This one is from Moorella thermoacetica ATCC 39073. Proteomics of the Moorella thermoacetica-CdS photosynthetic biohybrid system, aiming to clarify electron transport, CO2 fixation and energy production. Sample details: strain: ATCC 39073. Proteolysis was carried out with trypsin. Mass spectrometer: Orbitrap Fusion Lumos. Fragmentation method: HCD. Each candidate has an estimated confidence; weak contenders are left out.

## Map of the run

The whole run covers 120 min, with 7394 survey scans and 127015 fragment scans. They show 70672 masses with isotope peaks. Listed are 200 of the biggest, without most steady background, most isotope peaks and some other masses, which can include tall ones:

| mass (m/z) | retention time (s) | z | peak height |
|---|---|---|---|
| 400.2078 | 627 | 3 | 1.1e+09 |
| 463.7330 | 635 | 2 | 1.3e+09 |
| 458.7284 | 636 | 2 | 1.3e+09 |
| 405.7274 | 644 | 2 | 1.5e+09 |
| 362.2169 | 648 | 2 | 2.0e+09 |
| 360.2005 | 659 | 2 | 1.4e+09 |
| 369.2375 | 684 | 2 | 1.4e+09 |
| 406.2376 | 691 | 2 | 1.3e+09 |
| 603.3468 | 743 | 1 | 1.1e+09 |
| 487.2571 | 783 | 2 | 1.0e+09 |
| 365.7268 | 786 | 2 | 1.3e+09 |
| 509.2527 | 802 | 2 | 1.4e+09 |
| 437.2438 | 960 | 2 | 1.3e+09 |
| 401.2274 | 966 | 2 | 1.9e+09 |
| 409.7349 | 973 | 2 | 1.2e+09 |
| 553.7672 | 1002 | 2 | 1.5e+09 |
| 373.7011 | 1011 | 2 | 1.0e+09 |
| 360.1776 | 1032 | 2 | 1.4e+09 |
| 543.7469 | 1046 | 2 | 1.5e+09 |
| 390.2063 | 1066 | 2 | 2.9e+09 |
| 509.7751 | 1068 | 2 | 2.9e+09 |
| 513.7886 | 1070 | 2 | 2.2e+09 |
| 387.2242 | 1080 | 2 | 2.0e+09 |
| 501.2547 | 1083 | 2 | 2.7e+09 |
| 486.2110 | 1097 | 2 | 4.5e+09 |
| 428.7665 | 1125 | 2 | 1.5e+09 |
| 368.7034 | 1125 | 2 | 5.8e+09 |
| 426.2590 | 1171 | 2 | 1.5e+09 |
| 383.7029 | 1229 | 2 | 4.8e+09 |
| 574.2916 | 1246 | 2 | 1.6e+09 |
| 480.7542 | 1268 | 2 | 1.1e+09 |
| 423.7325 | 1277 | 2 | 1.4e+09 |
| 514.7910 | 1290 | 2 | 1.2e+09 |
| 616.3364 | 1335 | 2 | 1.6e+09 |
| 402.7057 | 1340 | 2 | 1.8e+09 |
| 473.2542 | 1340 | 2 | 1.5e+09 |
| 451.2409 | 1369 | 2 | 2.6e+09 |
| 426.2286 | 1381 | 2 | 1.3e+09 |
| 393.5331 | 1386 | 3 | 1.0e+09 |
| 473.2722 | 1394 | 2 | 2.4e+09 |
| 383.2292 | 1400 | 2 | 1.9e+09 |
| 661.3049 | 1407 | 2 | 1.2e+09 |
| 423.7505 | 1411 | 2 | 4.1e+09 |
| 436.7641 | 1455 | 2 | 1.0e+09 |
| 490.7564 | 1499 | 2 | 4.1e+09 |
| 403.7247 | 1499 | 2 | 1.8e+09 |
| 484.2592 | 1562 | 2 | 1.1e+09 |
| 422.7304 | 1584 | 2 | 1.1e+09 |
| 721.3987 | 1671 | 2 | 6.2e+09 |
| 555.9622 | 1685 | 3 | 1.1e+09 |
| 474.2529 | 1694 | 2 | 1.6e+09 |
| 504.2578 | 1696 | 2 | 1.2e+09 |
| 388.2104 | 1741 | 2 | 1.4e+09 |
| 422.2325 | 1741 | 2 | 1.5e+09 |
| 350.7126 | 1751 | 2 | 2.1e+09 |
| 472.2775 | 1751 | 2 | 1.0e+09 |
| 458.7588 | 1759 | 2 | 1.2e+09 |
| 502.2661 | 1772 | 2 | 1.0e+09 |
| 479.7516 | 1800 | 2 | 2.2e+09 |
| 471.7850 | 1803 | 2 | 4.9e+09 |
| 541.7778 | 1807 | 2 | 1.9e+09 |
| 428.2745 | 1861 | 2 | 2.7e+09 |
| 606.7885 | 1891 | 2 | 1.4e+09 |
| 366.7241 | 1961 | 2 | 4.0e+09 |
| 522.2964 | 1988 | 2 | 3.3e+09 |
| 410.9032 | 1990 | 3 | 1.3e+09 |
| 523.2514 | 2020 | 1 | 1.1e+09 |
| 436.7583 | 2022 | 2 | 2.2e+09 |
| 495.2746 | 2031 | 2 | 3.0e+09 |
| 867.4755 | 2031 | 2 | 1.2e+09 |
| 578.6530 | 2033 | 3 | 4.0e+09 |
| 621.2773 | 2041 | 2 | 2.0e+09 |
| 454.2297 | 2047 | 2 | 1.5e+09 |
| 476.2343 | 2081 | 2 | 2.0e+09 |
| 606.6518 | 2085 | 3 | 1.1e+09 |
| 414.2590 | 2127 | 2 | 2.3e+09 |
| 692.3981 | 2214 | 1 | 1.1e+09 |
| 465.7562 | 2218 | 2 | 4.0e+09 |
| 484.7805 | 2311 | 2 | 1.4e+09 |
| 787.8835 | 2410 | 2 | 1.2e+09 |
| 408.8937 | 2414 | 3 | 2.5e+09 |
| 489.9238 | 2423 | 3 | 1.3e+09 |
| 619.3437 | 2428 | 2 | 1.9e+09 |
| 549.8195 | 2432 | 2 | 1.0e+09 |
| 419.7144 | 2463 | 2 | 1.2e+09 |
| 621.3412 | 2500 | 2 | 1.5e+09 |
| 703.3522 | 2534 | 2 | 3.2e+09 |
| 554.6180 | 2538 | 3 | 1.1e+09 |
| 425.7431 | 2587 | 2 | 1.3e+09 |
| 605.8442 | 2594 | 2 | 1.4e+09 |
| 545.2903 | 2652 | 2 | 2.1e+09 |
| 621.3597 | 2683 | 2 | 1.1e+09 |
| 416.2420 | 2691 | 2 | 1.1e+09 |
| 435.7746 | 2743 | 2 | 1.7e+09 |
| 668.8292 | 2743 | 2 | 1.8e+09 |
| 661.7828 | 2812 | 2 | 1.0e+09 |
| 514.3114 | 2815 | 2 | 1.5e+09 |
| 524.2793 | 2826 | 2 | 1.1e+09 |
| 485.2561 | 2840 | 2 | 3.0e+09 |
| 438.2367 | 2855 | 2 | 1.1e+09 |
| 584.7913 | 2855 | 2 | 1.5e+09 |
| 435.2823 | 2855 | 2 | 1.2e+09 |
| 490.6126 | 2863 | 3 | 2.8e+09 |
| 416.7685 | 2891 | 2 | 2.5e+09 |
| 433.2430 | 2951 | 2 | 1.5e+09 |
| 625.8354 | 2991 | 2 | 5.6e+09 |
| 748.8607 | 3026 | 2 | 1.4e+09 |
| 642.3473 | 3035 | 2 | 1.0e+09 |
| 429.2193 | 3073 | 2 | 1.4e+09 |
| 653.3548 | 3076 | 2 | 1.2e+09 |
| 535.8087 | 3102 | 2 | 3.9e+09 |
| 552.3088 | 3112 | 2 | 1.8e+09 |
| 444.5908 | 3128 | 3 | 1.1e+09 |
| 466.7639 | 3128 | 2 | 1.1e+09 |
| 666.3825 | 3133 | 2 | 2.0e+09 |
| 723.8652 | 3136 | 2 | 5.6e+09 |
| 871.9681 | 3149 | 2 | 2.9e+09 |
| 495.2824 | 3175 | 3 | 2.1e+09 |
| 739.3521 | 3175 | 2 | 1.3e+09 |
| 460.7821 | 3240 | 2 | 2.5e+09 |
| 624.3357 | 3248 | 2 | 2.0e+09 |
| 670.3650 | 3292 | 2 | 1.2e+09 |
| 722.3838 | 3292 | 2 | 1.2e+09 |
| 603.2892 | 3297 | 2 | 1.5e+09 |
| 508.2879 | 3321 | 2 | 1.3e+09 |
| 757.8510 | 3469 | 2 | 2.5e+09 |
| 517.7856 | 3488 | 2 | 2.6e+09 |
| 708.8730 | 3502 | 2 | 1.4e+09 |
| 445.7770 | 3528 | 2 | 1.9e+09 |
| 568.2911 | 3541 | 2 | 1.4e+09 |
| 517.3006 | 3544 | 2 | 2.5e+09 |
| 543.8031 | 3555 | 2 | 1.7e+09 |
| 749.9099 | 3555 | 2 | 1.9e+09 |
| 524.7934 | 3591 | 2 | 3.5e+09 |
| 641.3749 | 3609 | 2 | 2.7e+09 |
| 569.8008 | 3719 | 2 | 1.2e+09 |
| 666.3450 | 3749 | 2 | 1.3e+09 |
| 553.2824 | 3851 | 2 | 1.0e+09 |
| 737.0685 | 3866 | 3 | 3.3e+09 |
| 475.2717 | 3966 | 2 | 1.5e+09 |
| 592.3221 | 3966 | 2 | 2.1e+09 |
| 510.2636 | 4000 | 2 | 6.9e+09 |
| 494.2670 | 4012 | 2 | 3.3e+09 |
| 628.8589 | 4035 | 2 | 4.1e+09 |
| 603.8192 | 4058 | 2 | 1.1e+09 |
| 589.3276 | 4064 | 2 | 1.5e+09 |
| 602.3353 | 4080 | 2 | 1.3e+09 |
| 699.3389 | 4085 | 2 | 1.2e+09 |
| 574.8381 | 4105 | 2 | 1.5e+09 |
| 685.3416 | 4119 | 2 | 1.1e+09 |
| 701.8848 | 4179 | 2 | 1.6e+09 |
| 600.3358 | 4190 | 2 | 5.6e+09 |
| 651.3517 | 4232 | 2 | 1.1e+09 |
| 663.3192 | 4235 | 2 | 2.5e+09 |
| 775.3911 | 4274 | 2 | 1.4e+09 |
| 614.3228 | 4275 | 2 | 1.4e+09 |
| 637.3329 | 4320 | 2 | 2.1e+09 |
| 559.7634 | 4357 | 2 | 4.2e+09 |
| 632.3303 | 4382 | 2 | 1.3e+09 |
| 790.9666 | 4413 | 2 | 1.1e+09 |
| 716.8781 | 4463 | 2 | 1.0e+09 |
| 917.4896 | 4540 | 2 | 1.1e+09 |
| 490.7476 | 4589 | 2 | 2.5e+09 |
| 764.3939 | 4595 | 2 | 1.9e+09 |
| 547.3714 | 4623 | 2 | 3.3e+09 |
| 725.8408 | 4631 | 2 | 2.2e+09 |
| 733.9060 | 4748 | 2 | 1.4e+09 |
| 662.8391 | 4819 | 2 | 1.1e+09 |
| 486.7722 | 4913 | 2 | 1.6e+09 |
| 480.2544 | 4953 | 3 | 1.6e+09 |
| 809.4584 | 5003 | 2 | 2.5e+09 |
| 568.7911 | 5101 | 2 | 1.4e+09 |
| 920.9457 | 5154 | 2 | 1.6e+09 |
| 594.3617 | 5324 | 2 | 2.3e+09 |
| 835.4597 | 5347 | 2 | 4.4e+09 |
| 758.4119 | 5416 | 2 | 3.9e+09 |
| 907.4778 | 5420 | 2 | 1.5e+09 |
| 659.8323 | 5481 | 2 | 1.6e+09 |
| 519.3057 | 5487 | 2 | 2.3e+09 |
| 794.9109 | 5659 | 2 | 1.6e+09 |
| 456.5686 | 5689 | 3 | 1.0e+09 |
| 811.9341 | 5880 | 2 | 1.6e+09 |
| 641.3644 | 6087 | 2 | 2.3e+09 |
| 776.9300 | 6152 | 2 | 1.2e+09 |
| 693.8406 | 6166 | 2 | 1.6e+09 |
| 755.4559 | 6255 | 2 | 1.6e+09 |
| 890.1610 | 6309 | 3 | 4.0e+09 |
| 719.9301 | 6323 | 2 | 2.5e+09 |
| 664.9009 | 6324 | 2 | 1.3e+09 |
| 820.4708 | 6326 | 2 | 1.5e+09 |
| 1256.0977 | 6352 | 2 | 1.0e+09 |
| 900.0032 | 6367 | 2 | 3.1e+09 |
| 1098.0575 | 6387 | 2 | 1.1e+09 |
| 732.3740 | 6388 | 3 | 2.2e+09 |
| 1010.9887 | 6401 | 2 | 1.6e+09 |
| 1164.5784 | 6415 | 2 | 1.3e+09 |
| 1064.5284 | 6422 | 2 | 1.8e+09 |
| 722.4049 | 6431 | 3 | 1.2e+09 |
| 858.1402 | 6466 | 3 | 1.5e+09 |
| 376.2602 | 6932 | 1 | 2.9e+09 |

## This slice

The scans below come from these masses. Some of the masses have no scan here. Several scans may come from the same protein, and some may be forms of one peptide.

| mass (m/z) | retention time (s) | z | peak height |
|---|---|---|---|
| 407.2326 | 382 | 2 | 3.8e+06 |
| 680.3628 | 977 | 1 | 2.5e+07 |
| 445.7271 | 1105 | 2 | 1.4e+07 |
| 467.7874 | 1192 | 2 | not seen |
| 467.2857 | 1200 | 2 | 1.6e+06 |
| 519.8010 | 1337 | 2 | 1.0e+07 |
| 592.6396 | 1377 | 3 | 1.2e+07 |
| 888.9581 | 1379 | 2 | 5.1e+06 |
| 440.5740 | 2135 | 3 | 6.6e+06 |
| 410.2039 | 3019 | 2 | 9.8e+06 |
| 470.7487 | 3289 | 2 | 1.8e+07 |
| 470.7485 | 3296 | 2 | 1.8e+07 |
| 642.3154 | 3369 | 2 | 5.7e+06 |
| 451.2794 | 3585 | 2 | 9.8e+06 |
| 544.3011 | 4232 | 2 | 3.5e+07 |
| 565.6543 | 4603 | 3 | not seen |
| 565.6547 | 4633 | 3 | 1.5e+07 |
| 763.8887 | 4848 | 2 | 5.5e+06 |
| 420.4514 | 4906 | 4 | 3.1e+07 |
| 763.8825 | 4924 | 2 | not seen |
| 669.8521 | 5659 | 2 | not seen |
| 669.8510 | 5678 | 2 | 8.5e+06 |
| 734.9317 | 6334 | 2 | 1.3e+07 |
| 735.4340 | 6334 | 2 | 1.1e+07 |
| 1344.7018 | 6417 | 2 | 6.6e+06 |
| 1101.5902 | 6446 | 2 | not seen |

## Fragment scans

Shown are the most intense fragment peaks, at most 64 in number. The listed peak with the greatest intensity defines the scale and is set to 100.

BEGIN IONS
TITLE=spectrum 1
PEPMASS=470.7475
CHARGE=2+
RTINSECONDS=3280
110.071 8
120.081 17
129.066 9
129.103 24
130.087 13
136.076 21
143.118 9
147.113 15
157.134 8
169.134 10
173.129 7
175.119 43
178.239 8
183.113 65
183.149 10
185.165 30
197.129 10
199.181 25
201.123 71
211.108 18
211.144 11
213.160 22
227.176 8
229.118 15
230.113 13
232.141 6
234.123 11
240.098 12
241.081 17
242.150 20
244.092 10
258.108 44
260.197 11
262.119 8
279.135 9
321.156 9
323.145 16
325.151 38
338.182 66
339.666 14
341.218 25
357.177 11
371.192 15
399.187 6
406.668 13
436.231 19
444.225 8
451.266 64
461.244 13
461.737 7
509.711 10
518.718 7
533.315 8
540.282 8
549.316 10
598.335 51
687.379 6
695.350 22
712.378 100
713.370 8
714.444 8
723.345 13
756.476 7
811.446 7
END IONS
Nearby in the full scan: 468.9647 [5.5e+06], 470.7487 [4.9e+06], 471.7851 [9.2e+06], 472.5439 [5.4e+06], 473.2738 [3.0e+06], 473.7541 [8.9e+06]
First choice: EVNFLYR 99%
Assignments:
120.08  imm F
136.08  imm Y
175.12  y1
201.12  a2
211.11  b2-H2O
229.12  b2
234.12  internal NF-CO
262.12  internal NF
321.16  y2-NH3
325.15  b3-H2O
338.18  y2
451.27  y3
598.34  y4
695.35  y5-NH3
712.38  y5
811.45  y6

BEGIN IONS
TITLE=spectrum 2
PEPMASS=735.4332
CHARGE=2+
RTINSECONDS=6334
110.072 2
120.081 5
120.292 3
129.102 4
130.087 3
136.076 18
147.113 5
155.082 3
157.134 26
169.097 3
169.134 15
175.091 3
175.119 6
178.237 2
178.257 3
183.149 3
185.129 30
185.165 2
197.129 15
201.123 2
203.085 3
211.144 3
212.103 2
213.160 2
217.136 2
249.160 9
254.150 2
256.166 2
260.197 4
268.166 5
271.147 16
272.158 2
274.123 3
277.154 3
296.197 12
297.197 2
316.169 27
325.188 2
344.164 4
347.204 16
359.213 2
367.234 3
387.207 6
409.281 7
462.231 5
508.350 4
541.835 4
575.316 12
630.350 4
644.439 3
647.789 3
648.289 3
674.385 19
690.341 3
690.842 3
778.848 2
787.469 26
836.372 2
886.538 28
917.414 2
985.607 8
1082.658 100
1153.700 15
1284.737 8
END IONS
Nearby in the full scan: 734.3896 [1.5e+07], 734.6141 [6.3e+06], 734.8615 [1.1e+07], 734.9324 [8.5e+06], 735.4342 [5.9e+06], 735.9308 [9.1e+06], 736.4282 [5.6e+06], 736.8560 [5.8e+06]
First choice: ALMAPVVLVIDATR via the M+1 peak 99%
Assignments:
157.13  a2
169.10  internal AP
169.13  internal PV-CO
175.09  internal MA-CO
175.12  y1
185.13  b2
185.17  internal VL-CO
197.13  internal PV
203.09  internal MA
213.16  internal VL
268.17  internal APV
296.20  internal PVV
316.17  b3
347.20  y3
359.21  a4
367.23  internal APVV
387.21  b4
409.28  internal PVVL
462.23  y4
508.35  internal PVVLV
541.84  y10 2+
575.32  y5
674.39  y6
787.47  y7
886.54  y8
985.61  y9
1082.66  y10
1153.70  y11
1284.74  y12

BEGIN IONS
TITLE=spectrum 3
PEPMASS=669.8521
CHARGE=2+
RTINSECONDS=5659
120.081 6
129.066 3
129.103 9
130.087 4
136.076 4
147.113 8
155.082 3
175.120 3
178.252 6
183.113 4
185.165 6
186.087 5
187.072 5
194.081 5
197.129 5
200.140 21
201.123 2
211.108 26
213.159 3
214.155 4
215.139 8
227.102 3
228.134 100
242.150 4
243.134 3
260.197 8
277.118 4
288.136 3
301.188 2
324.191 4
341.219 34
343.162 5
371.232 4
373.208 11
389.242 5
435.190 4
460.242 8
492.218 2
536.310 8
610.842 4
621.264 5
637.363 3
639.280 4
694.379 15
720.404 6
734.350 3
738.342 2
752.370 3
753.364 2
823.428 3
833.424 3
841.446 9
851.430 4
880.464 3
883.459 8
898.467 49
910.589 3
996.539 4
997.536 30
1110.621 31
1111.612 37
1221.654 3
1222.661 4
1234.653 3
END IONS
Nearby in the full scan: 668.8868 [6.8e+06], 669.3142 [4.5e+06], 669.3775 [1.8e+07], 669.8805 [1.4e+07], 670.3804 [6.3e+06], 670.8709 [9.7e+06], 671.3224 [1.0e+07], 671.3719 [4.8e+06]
First choice: NLDLYFLSPEK 99%
Assignments:
120.08  imm F
129.10  y1-H2O
130.09  y1-NH3
136.08  imm Y
147.11  y1
200.14  a2
211.11  b2-NH3
228.13  b2
343.16  b3
373.21  y3
460.24  y4
883.46  y7
996.54  y8
Apparently also in the isolation window: VQLVGFGTFEIK (2+), giving y2 260.20, b3 341.22, y3 389.24, y4 536.31, y6 694.38, y7 841.45, y8 898.47, y9 997.54, y10 1110.62

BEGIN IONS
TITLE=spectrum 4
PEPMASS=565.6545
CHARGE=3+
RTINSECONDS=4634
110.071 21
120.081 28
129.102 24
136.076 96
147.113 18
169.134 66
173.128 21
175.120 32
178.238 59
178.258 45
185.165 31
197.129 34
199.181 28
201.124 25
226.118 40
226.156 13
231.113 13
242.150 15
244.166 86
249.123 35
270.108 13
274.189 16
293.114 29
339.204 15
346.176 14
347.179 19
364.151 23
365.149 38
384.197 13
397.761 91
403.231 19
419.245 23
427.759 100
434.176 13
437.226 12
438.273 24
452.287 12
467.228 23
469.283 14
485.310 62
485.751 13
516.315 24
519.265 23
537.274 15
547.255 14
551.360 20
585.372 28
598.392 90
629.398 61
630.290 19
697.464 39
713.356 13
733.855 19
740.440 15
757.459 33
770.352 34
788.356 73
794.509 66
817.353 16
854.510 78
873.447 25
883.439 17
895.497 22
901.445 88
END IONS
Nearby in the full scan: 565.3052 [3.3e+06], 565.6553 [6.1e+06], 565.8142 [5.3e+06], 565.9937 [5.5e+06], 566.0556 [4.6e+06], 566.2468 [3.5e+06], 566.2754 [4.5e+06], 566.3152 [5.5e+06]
First choice: SIEHYTGLPVLGALPK 99%
Assignments:
110.07  imm H
129.10  y1-H2O
136.08  imm Y
147.11  y1
169.13  internal PV-CO
173.13  a2
197.13  internal PV
201.12  b2
226.16  y2-H2O
242.15  internal LGA
244.17  y2
339.20  internal GALP
397.76  y8 2+
438.27  internal PVLGA
467.23  b4
485.31  y5
551.36  internal PVLGAL
598.39  y6
630.29  b5
697.46  y7
770.35  b7-H2O
788.36  b7
794.51  y8
873.45  a8
883.44  b8-H2O
901.45  b8
Apparently also in the isolation window: EFPQLIEVR (2+), giving y1 175.12, y2 274.19, y3 403.23, y4 516.32, y5 629.40, y6 757.46, y7 854.51

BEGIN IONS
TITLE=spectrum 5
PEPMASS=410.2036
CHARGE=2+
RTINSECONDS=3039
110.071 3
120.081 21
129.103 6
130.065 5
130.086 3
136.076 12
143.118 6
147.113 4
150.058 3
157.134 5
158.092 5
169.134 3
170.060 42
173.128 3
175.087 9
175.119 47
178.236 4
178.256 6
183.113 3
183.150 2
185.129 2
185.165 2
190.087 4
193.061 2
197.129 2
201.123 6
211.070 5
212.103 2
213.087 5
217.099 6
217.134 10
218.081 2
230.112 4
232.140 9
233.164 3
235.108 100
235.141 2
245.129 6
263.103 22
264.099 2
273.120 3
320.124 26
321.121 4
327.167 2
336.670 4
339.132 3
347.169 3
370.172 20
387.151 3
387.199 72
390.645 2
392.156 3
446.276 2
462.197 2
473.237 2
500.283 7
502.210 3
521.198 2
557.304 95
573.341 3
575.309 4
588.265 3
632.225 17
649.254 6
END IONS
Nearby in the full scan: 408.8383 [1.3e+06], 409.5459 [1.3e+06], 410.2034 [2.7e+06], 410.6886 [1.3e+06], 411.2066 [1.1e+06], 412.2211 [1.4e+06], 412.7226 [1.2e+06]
First choice: DFGIPDR 90%
Assignments:
120.08  imm F
158.09  y1-NH3
175.12  y1
213.09  internal PD
235.11  a2
263.10  b2
273.12  y2-NH3
320.12  b3
370.17  y3-NH3
387.20  y3
500.28  y4
557.30  y5

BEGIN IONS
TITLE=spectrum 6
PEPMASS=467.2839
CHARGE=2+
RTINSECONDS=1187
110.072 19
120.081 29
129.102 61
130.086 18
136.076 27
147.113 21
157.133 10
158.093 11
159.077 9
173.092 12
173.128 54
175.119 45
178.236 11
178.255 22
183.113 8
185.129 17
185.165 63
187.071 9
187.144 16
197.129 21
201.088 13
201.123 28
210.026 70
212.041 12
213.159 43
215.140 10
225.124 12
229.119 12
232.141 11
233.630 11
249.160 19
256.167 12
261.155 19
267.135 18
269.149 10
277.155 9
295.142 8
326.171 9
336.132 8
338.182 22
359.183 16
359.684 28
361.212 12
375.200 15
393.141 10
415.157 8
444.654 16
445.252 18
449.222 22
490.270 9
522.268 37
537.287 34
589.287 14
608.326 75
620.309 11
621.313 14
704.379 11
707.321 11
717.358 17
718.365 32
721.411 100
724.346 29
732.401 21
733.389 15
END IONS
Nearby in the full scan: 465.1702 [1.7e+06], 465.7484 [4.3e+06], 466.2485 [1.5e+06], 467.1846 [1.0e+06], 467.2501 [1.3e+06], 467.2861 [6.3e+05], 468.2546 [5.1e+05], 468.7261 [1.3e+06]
First choice: LVIAAPHGR 99%
Assignments:
110.07  imm H
158.09  y1-NH3
175.12  y1
185.17  a2
213.16  b2
232.14  y2
233.63  y4 2+
256.17  internal IAA
269.15  y5 2+
361.21  y7 2+
449.22  y4-NH3
537.29  y5
608.33  y6
704.38  y7-NH3
721.41  y7

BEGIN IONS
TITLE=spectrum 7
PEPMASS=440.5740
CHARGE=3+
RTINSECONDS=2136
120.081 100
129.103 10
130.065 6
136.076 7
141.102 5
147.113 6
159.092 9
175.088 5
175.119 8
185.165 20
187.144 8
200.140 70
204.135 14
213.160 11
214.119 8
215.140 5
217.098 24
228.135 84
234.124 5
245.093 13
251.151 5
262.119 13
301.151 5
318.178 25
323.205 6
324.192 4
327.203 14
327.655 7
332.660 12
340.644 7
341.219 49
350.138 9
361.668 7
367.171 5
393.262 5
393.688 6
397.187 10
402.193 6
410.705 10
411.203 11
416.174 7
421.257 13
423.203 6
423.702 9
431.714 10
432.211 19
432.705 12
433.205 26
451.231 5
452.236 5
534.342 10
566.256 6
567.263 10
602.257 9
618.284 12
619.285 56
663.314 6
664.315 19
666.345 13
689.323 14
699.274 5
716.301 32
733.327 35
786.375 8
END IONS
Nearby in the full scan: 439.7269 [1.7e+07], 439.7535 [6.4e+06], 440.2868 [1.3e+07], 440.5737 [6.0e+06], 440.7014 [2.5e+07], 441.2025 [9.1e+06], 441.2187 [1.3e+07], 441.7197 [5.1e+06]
First choice: HLGLIPAAENER 90%
Assignments:
175.12  y1
251.15  b2
393.26  a4
393.69  y7 2+
421.26  b4
534.34  b5
618.28  y5
689.32  y6
786.38  y7
Apparently also in the isolation window: FNWDNGK (2+), giving y1 147.11, y2 204.14, b2 262.12, y3 318.18, y4 433.21, y5 619.29, y6 733.33

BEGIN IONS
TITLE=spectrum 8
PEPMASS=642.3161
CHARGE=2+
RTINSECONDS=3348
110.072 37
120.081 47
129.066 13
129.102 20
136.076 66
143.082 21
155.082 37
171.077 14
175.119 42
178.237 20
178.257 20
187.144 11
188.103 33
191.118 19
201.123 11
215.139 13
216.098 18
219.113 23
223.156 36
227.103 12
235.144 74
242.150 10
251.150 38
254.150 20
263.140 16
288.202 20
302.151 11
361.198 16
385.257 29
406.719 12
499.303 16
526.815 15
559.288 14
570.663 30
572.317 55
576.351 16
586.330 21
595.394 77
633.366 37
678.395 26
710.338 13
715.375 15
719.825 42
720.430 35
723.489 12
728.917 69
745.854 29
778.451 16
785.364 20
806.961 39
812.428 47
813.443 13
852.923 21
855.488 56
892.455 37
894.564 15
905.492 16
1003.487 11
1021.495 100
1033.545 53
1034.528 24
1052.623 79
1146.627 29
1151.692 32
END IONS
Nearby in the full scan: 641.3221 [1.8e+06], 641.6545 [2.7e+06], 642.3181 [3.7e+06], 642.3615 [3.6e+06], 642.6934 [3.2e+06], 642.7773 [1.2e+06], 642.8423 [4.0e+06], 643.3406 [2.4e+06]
First choice: YVEGDSPFLTR 85%
Assignments:
120.08  imm F
136.08  imm Y
175.12  y1
235.14  a2
263.14  b2
892.46  y8
1003.49  y9-H2O
1021.50  y9

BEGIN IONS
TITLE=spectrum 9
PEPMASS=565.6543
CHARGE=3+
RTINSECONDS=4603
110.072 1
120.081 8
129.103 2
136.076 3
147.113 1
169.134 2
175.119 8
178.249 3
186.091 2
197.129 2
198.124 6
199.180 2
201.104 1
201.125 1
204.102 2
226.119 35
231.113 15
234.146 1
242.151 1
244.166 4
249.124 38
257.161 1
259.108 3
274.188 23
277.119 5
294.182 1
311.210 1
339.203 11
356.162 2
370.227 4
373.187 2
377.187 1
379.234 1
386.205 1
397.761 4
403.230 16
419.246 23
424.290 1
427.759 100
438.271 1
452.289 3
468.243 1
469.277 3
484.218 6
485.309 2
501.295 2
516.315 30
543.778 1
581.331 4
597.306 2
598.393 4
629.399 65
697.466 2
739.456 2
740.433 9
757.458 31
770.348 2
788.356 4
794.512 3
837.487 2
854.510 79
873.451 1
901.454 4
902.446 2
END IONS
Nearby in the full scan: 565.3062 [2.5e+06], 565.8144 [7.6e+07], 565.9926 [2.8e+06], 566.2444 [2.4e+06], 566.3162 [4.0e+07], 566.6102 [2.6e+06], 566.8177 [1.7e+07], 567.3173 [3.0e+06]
Same precursor as scan 4. Recurring here: scan 4's b8, y1, y2, y5, y6, y7, y8 and y8 2+.
First choice: SIEHYTGLPVLGALPK 90%
Assignments:
110.07  imm H
129.10  y1-H2O
136.08  imm Y
147.11  y1
201.13  b2
244.17  y2
397.76  y8 2+
485.31  y5
598.39  y6
697.47  y7
770.35  b7-H2O
788.36  b7
794.51  y8
873.45  a8
901.45  b8
Apparently also in the isolation window: EFPQLIEVR (2+), giving y1 175.12, y2 274.19, b2 277.12, y3 403.23, y4 516.32, y5 629.40, y6 757.46, y7 854.51

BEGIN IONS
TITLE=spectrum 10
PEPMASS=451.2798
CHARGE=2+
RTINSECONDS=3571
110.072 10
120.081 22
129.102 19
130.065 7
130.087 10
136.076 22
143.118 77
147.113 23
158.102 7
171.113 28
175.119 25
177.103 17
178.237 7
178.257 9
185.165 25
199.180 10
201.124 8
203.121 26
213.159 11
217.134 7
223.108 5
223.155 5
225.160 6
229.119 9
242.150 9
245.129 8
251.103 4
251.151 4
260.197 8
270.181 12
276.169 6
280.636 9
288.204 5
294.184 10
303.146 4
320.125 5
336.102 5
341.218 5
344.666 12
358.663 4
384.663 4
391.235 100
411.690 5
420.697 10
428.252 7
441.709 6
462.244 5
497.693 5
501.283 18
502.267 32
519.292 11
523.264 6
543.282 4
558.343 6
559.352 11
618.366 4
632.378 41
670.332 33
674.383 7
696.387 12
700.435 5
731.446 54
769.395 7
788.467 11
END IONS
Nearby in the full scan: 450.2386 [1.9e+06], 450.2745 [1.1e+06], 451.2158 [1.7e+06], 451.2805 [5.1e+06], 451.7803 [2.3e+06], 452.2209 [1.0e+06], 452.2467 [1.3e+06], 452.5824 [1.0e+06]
First choice: GLVIQPFK 99%
Assignments:
120.08  imm F
129.10  y1-H2O
130.09  y1-NH3
143.12  a2
147.11  y1
171.11  b2
185.17  internal LV-CO
213.16  internal LV
217.13  internal PF-CO
242.15  internal IQ
245.13  internal PF
270.18  b3
276.17  y2-H2O
294.18  y2
341.22  internal VIQ
391.24  y3
501.28  y4-H2O
502.27  y4-NH3
519.29  y4
632.38  y5
731.45  y6

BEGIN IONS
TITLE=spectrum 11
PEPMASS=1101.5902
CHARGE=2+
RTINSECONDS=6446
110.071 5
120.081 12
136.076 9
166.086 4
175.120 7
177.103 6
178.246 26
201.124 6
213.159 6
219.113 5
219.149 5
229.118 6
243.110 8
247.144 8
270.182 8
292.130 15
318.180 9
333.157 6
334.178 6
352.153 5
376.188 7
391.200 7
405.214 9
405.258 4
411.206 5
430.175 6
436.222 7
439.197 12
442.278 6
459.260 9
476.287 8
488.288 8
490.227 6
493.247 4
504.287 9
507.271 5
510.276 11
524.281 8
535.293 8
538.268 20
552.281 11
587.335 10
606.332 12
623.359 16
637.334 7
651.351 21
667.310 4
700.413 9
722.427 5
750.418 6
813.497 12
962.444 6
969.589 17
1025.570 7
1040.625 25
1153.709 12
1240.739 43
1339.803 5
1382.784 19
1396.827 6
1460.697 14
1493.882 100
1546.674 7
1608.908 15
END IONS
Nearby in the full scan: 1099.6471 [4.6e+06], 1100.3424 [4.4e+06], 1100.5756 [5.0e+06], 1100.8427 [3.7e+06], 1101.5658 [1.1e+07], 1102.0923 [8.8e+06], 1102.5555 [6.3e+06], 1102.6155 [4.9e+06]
First choice: GFQNFDPGVSIAGVILNQVAR 99%
Assignments:
120.08  imm F
175.12  y1
177.10  a2
201.12  internal SI
213.16  internal VI
243.11  internal QN
270.18  internal GVI
333.16  b3
430.18  b4-NH3
587.34  y5
700.41  y6
813.50  y7
962.44  b9
969.59  y9
1040.63  y10
1153.71  y11
1240.74  y12
1339.80  y13
1396.83  y14
1493.88  y15
1608.91  y16

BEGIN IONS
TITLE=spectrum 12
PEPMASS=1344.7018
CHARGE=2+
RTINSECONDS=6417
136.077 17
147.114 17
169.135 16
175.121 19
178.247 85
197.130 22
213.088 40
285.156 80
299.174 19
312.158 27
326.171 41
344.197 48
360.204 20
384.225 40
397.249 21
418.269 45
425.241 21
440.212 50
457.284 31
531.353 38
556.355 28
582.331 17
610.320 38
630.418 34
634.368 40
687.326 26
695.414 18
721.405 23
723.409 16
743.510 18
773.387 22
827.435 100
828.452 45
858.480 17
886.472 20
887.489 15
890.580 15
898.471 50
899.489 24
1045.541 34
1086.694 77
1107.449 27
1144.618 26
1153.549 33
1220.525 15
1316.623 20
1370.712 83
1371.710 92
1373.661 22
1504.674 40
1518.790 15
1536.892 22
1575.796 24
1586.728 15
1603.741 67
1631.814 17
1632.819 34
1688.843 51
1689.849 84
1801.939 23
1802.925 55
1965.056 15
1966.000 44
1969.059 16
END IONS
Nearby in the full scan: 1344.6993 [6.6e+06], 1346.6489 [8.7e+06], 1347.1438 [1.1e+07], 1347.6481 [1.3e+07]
First choice: LPDVQGLYLGGGFPEVFAPQLEANR via the M+1 peak 99%
Assignments:
136.08  imm Y
175.12  y1
285.16  internal VQG
299.17  internal QGL
312.16  internal PDV
326.17  b3
360.20  y3
397.25  a4
425.24  b4
440.21  internal PDVQ
610.32  b6
695.41  a7
723.41  b7
827.44  y7
858.48  a8
886.47  b8
898.47  y8
1045.54  y9
1144.62  y10
1370.71  y12
1371.71  y12 13C
1631.81  y15
1632.82  y15 13C
1688.84  y16
1689.85  y16 13C
1801.94  y17

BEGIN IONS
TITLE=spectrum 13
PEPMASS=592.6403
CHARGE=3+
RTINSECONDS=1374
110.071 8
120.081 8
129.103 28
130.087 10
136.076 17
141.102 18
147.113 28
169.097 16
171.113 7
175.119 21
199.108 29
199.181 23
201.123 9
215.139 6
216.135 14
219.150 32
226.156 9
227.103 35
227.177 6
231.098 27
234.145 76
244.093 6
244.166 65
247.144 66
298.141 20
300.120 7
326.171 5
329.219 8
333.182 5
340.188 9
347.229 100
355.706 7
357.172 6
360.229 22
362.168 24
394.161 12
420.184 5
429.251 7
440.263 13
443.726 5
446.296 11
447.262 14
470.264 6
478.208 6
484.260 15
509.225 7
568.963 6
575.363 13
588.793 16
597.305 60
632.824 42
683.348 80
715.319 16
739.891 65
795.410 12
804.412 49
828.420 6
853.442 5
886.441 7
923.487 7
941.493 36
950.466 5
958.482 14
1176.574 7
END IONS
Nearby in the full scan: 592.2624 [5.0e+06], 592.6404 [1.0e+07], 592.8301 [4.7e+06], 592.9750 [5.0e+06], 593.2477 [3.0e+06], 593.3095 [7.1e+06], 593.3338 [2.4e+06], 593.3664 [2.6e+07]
First choice: APELTAPEQENRPAPR 99%
Assignments:
141.10  a2
169.10  b2
175.12  y1
298.14  b3
340.19  internal PEL
355.71  y6 2+
440.26  y4
484.26  y8 2+
568.96  y15 3+
588.79  y10-NH3 2+
597.31  y10 2+
632.82  y11 2+
683.35  y12 2+
739.89  y13 2+
795.41  y14-H2O 2+
804.41  y14 2+
1176.57  y10-NH3

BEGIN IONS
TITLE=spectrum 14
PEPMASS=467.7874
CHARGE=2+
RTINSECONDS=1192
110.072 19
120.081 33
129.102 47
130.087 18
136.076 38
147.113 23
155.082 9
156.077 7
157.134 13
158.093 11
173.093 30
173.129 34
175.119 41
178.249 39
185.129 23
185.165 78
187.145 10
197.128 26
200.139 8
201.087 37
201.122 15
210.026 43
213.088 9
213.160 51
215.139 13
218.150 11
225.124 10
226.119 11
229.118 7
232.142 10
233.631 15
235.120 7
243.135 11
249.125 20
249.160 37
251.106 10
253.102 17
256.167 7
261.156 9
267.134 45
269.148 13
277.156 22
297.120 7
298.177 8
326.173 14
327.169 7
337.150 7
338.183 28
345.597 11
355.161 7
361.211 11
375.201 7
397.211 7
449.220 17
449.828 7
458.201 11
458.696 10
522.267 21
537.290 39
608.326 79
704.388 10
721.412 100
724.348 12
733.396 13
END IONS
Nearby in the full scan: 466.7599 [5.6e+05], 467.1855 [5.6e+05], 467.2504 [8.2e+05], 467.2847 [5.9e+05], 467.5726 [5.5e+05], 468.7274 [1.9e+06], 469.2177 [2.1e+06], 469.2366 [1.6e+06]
First choice: LVIAAPHGR via the M+1 peak 99%
Assignments:
110.07  imm H
158.09  y1-NH3
175.12  y1
185.17  a2
213.16  b2
232.14  y2
233.63  y4 2+
256.17  internal IAA
269.15  y5 2+
361.21  y7 2+
449.22  y4-NH3
537.29  y5
608.33  y6
704.39  y7-NH3
721.41  y7

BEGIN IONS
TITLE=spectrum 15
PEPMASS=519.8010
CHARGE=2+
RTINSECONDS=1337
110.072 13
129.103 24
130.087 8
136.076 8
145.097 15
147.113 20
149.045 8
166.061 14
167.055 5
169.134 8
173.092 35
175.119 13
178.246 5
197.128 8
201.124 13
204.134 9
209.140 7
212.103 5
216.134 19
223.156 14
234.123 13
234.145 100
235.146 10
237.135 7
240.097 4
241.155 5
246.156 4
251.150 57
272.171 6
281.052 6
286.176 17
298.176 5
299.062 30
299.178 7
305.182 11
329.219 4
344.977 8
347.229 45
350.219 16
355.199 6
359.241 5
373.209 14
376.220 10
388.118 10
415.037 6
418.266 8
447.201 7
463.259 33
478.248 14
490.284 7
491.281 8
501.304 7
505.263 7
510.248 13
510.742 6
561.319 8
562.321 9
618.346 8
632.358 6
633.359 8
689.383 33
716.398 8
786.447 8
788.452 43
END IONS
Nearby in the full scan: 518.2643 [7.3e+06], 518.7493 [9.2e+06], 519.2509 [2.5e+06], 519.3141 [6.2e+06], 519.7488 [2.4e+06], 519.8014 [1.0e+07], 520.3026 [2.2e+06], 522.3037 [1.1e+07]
First choice: LHVALEATGK 99%
Assignments:
110.07  imm H
129.10  y1-H2O
130.09  y1-NH3
147.11  y1
204.13  y2
223.16  a2
251.15  b2
305.18  y3
350.22  b3
376.22  y4
463.26  y9 2+
505.26  y5
618.35  y6
689.38  y7
788.45  y8
Apparently also in the isolation window: QEM(ox)AAMLAR (2+), giving y1 175.12, y2 246.16, y3 359.24, y4 490.28, y5 561.32, y6 632.36

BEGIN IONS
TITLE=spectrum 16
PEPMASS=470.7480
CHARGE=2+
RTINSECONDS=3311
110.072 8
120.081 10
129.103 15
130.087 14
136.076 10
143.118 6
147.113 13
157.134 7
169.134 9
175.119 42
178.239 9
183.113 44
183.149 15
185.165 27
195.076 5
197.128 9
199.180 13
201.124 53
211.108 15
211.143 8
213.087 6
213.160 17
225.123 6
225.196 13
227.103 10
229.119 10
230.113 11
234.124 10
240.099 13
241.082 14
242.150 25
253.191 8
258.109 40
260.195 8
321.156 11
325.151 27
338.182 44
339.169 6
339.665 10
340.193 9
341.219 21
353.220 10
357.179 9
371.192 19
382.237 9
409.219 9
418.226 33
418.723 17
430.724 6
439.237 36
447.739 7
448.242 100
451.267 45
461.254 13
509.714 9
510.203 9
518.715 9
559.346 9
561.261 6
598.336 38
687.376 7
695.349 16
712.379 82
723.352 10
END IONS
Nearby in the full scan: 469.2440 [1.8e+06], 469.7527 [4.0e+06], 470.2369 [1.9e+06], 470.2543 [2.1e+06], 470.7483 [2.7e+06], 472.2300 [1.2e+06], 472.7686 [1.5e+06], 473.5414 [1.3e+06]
Same precursor as scan 1. Shared peaks include scan 1's b2, y1, y2, y3, y4 and y5.
First choice: EVNFLYR 99%
Assignments:
120.08  imm F
136.08  imm Y
175.12  y1
201.12  a2
211.11  b2-H2O
229.12  b2
321.16  y2-NH3
325.15  b3-H2O
338.18  y2
451.27  y3
598.34  y4
695.35  y5-NH3
712.38  y5

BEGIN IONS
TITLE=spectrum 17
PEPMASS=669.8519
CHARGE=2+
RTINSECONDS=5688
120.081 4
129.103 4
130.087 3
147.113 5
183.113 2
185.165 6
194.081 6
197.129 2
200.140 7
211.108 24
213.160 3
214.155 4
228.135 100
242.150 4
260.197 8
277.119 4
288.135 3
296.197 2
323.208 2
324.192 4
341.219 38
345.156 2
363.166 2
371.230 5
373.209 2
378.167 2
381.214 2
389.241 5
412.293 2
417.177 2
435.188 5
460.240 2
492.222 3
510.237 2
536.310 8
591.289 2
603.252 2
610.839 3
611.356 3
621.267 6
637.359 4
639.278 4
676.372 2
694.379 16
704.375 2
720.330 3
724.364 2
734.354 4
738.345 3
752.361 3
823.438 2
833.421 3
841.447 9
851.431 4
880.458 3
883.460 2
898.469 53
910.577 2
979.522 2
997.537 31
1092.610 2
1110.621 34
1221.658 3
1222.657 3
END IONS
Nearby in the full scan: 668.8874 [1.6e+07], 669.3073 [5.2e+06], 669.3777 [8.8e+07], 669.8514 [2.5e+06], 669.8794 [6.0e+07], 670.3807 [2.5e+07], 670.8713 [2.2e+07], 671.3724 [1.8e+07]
Same precursor as scan 3 and at about the same time. Shared peaks include scan 3's b2, y1, y3, y4 and y7.
First choice: NLDLYFLSPEK 75%; NLLDYFLSPEK 25%
Assignments (top candidate):
120.08  imm F
129.10  y1-H2O
130.09  y1-NH3
147.11  y1
200.14  a2
211.11  b2-NH3
228.14  b2
373.21  y3
460.24  y4
883.46  y7
979.52  y8-NH3
Apparently also in the isolation window: VQLVGFGTFEIK (2+), giving y2 260.20, b3 341.22, y3 389.24, y4 536.31, y5 637.36, y6 694.38, y7 841.45, y8 898.47, y9 997.54, y10 1110.62

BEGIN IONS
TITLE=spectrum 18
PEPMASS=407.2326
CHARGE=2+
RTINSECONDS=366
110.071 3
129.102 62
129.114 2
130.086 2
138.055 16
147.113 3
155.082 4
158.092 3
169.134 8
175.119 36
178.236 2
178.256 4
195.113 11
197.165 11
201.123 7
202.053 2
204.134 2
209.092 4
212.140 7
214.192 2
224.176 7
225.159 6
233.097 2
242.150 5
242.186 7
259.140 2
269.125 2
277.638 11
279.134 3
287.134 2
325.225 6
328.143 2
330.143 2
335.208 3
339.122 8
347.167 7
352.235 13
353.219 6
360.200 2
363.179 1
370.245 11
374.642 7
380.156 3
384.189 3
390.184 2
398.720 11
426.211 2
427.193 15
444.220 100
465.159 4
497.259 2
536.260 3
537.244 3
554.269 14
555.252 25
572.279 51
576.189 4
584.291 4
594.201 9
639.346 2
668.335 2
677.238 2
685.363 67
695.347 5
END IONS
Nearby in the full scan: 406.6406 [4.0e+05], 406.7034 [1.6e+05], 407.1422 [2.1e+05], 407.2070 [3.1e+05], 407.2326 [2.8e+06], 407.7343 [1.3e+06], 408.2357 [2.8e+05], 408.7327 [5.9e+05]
First choice: KLQPGDR 99%
Assignments:
129.11  imm R
155.08  internal PG
158.09  y1-NH3
175.12  y1
214.19  a2
224.18  b2-H2O
225.16  b2-NH3
242.15  internal LQ
242.19  b2
277.64  y5-H2O 2+
330.14  y3-NH3
347.17  y3
352.24  b3-H2O
353.22  b3-NH3
370.25  b3
398.72  precursor-NH3 2+
426.21  y4-H2O
427.19  y4-NH3
444.22  y4
554.27  y5-H2O
555.25  y5-NH3
572.28  y5
639.35  b6
668.34  y6-NH3
685.36  y6

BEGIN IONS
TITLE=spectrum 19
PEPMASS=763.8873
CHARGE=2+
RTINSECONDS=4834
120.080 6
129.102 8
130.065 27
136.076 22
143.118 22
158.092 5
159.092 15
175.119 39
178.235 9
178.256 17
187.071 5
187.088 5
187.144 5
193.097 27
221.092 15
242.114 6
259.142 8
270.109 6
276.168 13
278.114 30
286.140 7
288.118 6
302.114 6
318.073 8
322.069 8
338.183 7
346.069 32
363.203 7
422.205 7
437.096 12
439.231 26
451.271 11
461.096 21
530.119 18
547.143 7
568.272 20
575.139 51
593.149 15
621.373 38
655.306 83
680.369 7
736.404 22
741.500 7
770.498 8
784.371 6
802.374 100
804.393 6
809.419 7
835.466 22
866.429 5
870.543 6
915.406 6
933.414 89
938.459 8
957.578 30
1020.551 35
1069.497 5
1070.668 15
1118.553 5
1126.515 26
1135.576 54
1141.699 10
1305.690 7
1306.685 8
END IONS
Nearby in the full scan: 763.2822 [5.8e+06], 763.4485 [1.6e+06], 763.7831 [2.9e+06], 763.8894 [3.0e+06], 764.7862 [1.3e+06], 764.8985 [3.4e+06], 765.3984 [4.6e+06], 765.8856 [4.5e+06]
First choice: GYGIDGQVDGILYR via the M+1 peak 99%
Assignments:
136.08  imm Y
158.09  y1-NH3
175.12  y1
193.10  a2
221.09  b2
278.11  b3
286.14  internal GID
338.18  y2
451.27  y3
621.37  y5
736.40  y6
835.47  y7
1020.55  y9
1118.55  y10-NH3
1135.58  y10
1305.69  y12
1306.69  y12 13C

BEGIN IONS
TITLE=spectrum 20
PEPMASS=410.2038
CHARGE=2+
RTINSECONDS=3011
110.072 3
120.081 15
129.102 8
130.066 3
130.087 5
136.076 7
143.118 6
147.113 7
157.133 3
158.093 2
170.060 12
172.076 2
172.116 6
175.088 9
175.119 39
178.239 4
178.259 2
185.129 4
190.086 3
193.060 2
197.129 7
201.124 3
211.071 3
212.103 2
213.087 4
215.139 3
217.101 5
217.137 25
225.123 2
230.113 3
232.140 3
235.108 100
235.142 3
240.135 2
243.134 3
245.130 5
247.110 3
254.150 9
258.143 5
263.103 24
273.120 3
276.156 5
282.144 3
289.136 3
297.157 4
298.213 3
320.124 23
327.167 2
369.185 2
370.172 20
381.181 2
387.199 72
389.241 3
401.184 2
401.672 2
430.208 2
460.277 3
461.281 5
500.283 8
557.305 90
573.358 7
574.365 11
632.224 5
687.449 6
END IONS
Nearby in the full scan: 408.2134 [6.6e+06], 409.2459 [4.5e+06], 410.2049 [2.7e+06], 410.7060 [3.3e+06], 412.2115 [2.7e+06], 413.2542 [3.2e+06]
Same precursor as scan 5 and at about the same time. Shared peaks include scan 5's b2, b3, y1, y3, y4 and y5.
First choice: DFGIPDR 98%
Assignments:
120.08  imm F
158.09  y1-NH3
175.12  y1
213.09  internal PD
235.11  a2
263.10  b2
273.12  y2-NH3
320.12  b3
369.19  y3-H2O
370.17  y3-NH3
387.20  y3
500.28  y4
557.31  y5

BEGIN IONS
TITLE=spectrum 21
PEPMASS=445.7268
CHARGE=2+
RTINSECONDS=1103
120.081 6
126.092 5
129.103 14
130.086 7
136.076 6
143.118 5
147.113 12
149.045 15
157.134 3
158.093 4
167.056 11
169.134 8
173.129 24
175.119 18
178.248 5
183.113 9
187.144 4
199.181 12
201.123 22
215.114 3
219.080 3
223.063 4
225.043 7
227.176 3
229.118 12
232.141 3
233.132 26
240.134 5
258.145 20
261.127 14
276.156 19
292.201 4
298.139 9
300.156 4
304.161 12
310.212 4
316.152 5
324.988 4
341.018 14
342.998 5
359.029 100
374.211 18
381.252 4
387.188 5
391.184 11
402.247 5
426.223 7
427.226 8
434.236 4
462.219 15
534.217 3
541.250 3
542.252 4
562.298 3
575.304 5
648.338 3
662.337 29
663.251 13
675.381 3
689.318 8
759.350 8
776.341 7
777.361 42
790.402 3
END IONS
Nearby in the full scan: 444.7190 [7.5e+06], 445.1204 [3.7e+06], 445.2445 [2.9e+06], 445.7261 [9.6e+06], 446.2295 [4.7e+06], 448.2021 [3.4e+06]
First choice: IDSLADEK 99%
Assignments:
129.10  y1-H2O
130.09  y1-NH3
147.11  y1
201.12  a2
229.12  b2
258.15  y2-H2O
276.16  y2
298.14  b3-H2O
300.16  internal LAD
316.15  b3
387.19  internal DSLA
391.18  y3
462.22  y4
575.30  y5
662.34  y6
759.35  y7-H2O
777.36  y7
Apparently also in the isolation window: VDLQTTGR (2+), giving y1 175.12, y2 232.14, y4 434.24, y5 562.30, y6 675.38, y7 790.40

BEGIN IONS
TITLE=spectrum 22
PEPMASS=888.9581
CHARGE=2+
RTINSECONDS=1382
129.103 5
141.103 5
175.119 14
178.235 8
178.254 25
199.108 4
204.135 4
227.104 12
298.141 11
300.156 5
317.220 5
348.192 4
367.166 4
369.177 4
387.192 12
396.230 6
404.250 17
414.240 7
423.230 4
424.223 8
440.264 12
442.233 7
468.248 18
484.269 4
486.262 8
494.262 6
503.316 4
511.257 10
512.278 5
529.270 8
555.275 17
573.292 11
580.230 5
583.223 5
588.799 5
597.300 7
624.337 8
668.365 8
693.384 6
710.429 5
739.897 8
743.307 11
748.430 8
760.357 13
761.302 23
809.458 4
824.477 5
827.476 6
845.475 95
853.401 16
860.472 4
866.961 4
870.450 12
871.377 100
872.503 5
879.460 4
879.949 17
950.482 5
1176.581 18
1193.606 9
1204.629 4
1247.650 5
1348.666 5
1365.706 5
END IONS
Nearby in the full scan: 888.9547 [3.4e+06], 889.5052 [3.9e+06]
First choice: APELTAPEQENRPAPR via the M+1 peak 90%
Assignments:
141.10  a2
175.12  y1
298.14  b3
423.23  y4-NH3
440.26  y4
494.26  b5-H2O
512.28  b5
588.80  y10-NH3 2+
597.30  y10 2+
693.38  y6-NH3
739.90  y13 2+
879.46  precursor-H2O 2+
879.95  precursor-NH3 2+
950.48  y8-NH3
1176.58  y10-NH3
1193.61  y10
1348.67  y12-NH3
1365.71  y12

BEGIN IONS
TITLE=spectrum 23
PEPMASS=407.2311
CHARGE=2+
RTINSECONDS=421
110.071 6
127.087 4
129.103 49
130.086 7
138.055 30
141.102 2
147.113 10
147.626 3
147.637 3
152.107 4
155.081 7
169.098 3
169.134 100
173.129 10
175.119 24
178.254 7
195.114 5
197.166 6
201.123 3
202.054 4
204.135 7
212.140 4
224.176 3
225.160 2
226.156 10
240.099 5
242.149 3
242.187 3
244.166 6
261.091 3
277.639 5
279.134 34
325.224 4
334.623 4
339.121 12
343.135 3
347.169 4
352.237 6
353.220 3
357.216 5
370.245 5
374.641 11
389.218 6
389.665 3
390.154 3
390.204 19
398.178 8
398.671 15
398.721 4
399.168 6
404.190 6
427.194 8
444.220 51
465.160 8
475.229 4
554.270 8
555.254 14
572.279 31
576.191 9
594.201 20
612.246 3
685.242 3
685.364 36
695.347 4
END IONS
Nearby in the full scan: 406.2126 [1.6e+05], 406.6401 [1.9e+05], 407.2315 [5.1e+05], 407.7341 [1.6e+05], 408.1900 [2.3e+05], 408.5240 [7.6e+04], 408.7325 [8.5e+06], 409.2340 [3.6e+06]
The same precursor as scan 18. Shared peaks include scan 18's b2, b3, y1, y3, y4, y5 and y6.
First choice: KLQPGDR 99%
Assignments:
175.12  y1
224.18  b2-H2O
225.16  b2-NH3
242.19  b2
277.64  y5-H2O 2+
347.17  y3
352.24  b3-H2O
353.22  b3-NH3
370.25  b3
398.72  precursor-NH3 2+
427.19  y4-NH3
444.22  y4
554.27  y5-H2O
555.25  y5-NH3
572.28  y5
685.36  y6

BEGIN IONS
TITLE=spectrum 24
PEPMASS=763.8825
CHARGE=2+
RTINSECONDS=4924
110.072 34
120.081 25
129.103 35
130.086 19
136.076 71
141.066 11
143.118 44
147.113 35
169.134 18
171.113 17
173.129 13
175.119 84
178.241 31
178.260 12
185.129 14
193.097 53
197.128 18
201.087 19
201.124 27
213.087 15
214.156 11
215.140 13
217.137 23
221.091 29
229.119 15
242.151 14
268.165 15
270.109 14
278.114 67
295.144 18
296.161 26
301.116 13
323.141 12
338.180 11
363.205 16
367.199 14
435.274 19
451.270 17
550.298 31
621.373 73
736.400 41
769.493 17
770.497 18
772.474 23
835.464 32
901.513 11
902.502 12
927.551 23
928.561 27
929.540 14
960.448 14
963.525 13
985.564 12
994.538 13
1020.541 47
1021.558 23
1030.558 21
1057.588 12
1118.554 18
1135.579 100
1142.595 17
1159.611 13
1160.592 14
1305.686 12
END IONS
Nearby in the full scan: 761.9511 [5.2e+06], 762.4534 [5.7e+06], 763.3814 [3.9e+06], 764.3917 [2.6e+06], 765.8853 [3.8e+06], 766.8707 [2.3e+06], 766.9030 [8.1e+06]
First choice: GYGIDGQVDGILYR via the M+1 peak 90%
Assignments:
136.08  imm Y
143.12  internal GI-CO
171.11  internal GI
175.12  y1
193.10  a2
201.12  internal ID-CO
221.09  b2
229.12  internal ID
278.11  b3
301.12  internal DGQ
338.18  y2
451.27  y3
621.37  y5
736.40  y6
835.46  y7
963.53  y8
1020.54  y9
1118.55  y10-NH3
1135.58  y10
1305.69  y12

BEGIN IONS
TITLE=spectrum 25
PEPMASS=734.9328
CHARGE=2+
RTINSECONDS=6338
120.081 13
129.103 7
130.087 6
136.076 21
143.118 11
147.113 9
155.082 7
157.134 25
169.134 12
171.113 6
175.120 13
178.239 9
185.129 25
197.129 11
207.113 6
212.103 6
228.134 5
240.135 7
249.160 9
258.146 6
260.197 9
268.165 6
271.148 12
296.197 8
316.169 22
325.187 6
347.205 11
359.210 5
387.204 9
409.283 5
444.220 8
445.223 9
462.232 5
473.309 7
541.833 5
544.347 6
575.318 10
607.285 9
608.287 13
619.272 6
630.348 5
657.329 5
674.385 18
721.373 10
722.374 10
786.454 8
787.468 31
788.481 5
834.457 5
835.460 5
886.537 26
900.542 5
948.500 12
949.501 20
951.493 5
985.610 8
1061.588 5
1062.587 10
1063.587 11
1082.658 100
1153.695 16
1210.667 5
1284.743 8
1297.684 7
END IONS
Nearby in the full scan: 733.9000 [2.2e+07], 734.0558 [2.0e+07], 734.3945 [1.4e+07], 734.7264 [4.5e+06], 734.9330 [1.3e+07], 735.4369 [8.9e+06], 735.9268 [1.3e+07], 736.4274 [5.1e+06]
First choice: ALMAPVVLVIDATR 99%
Assignments:
157.13  a2
169.13  internal PV-CO
175.12  y1
185.13  b2
197.13  internal PV
268.17  internal APV
296.20  internal PVV
316.17  b3
347.21  y3
359.21  a4
387.20  b4
409.28  internal PVVL
444.22  y4-H2O
462.23  y4
541.83  y10 2+
575.32  y5
674.39  y6
787.47  y7
886.54  y8
985.61  y9
1082.66  y10
1153.70  y11
1284.74  y12

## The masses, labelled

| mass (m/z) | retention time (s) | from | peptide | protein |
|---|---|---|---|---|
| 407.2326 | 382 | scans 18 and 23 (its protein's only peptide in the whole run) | KLQPGDR | thiS (rests on one peptide) |
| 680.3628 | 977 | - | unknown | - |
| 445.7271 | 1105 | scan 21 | IDSLADEK | cbiA |
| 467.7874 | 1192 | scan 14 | LVIAAPHGR via the M+1 peak | cbiA |
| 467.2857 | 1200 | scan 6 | LVIAAPHGR | cbiA |
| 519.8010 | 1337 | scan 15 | LHVALEATGK | cbiA |
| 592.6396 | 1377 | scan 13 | APELTAPEQENRPAPR | cbiA |
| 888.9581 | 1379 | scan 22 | APELTAPEQENRPAPR via the M+1 peak | cbiA |
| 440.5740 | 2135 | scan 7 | HLGLIPAAENER | cbiA |
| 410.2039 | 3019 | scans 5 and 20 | DFGIPDR | cbiA |
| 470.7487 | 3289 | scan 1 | EVNFLYR | cbiA |
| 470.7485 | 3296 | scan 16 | EVNFLYR | cbiA |
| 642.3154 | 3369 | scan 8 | YVEGDSPFLTR | cbiA |
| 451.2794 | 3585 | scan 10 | GLVIQPFK | cbiA |
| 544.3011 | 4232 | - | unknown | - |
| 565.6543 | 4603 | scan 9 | SIEHYTGLPVLGALPK | cbiA |
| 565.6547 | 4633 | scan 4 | SIEHYTGLPVLGALPK | cbiA |
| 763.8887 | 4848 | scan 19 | GYGIDGQVDGILYR via the M+1 peak | cbiA |
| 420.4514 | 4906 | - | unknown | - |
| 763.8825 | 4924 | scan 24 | GYGIDGQVDGILYR via the M+1 peak | cbiA |
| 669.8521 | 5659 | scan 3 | NLDLYFLSPEK | cbiA |
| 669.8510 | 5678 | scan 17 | NLDLYFLSPEK (uncertain) | cbiA, if the peptide is right |
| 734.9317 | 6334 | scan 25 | ALMAPVVLVIDATR | cbiA |
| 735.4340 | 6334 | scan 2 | ALMAPVVLVIDATR via the M+1 peak | cbiA |
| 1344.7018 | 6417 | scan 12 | LPDVQGLYLGGGFPEVFAPQLEANR via the M+1 peak | cbiA |
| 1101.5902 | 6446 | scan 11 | GFQNFDPGVSIAGVILNQVAR | cbiA |

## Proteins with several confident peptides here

- Scans 1, 2, 3, 4, 5, 6, 7, 8, 9, 10, 11, 12, 13, 14, 15, 16, 19, 20, 21, 22, 24 and 25: 15 peptides of Cobyrinate a,c-diamide synthase (cbiA, Q2RI09). These scans cover residues 3-11, 29-36, 57-67, 108-121, 132-152, 162-177, 180-208, 226-241, 274-306, 368-378, 399-405 and 409-422 of its 450 residues. Scan 17 may belong here too.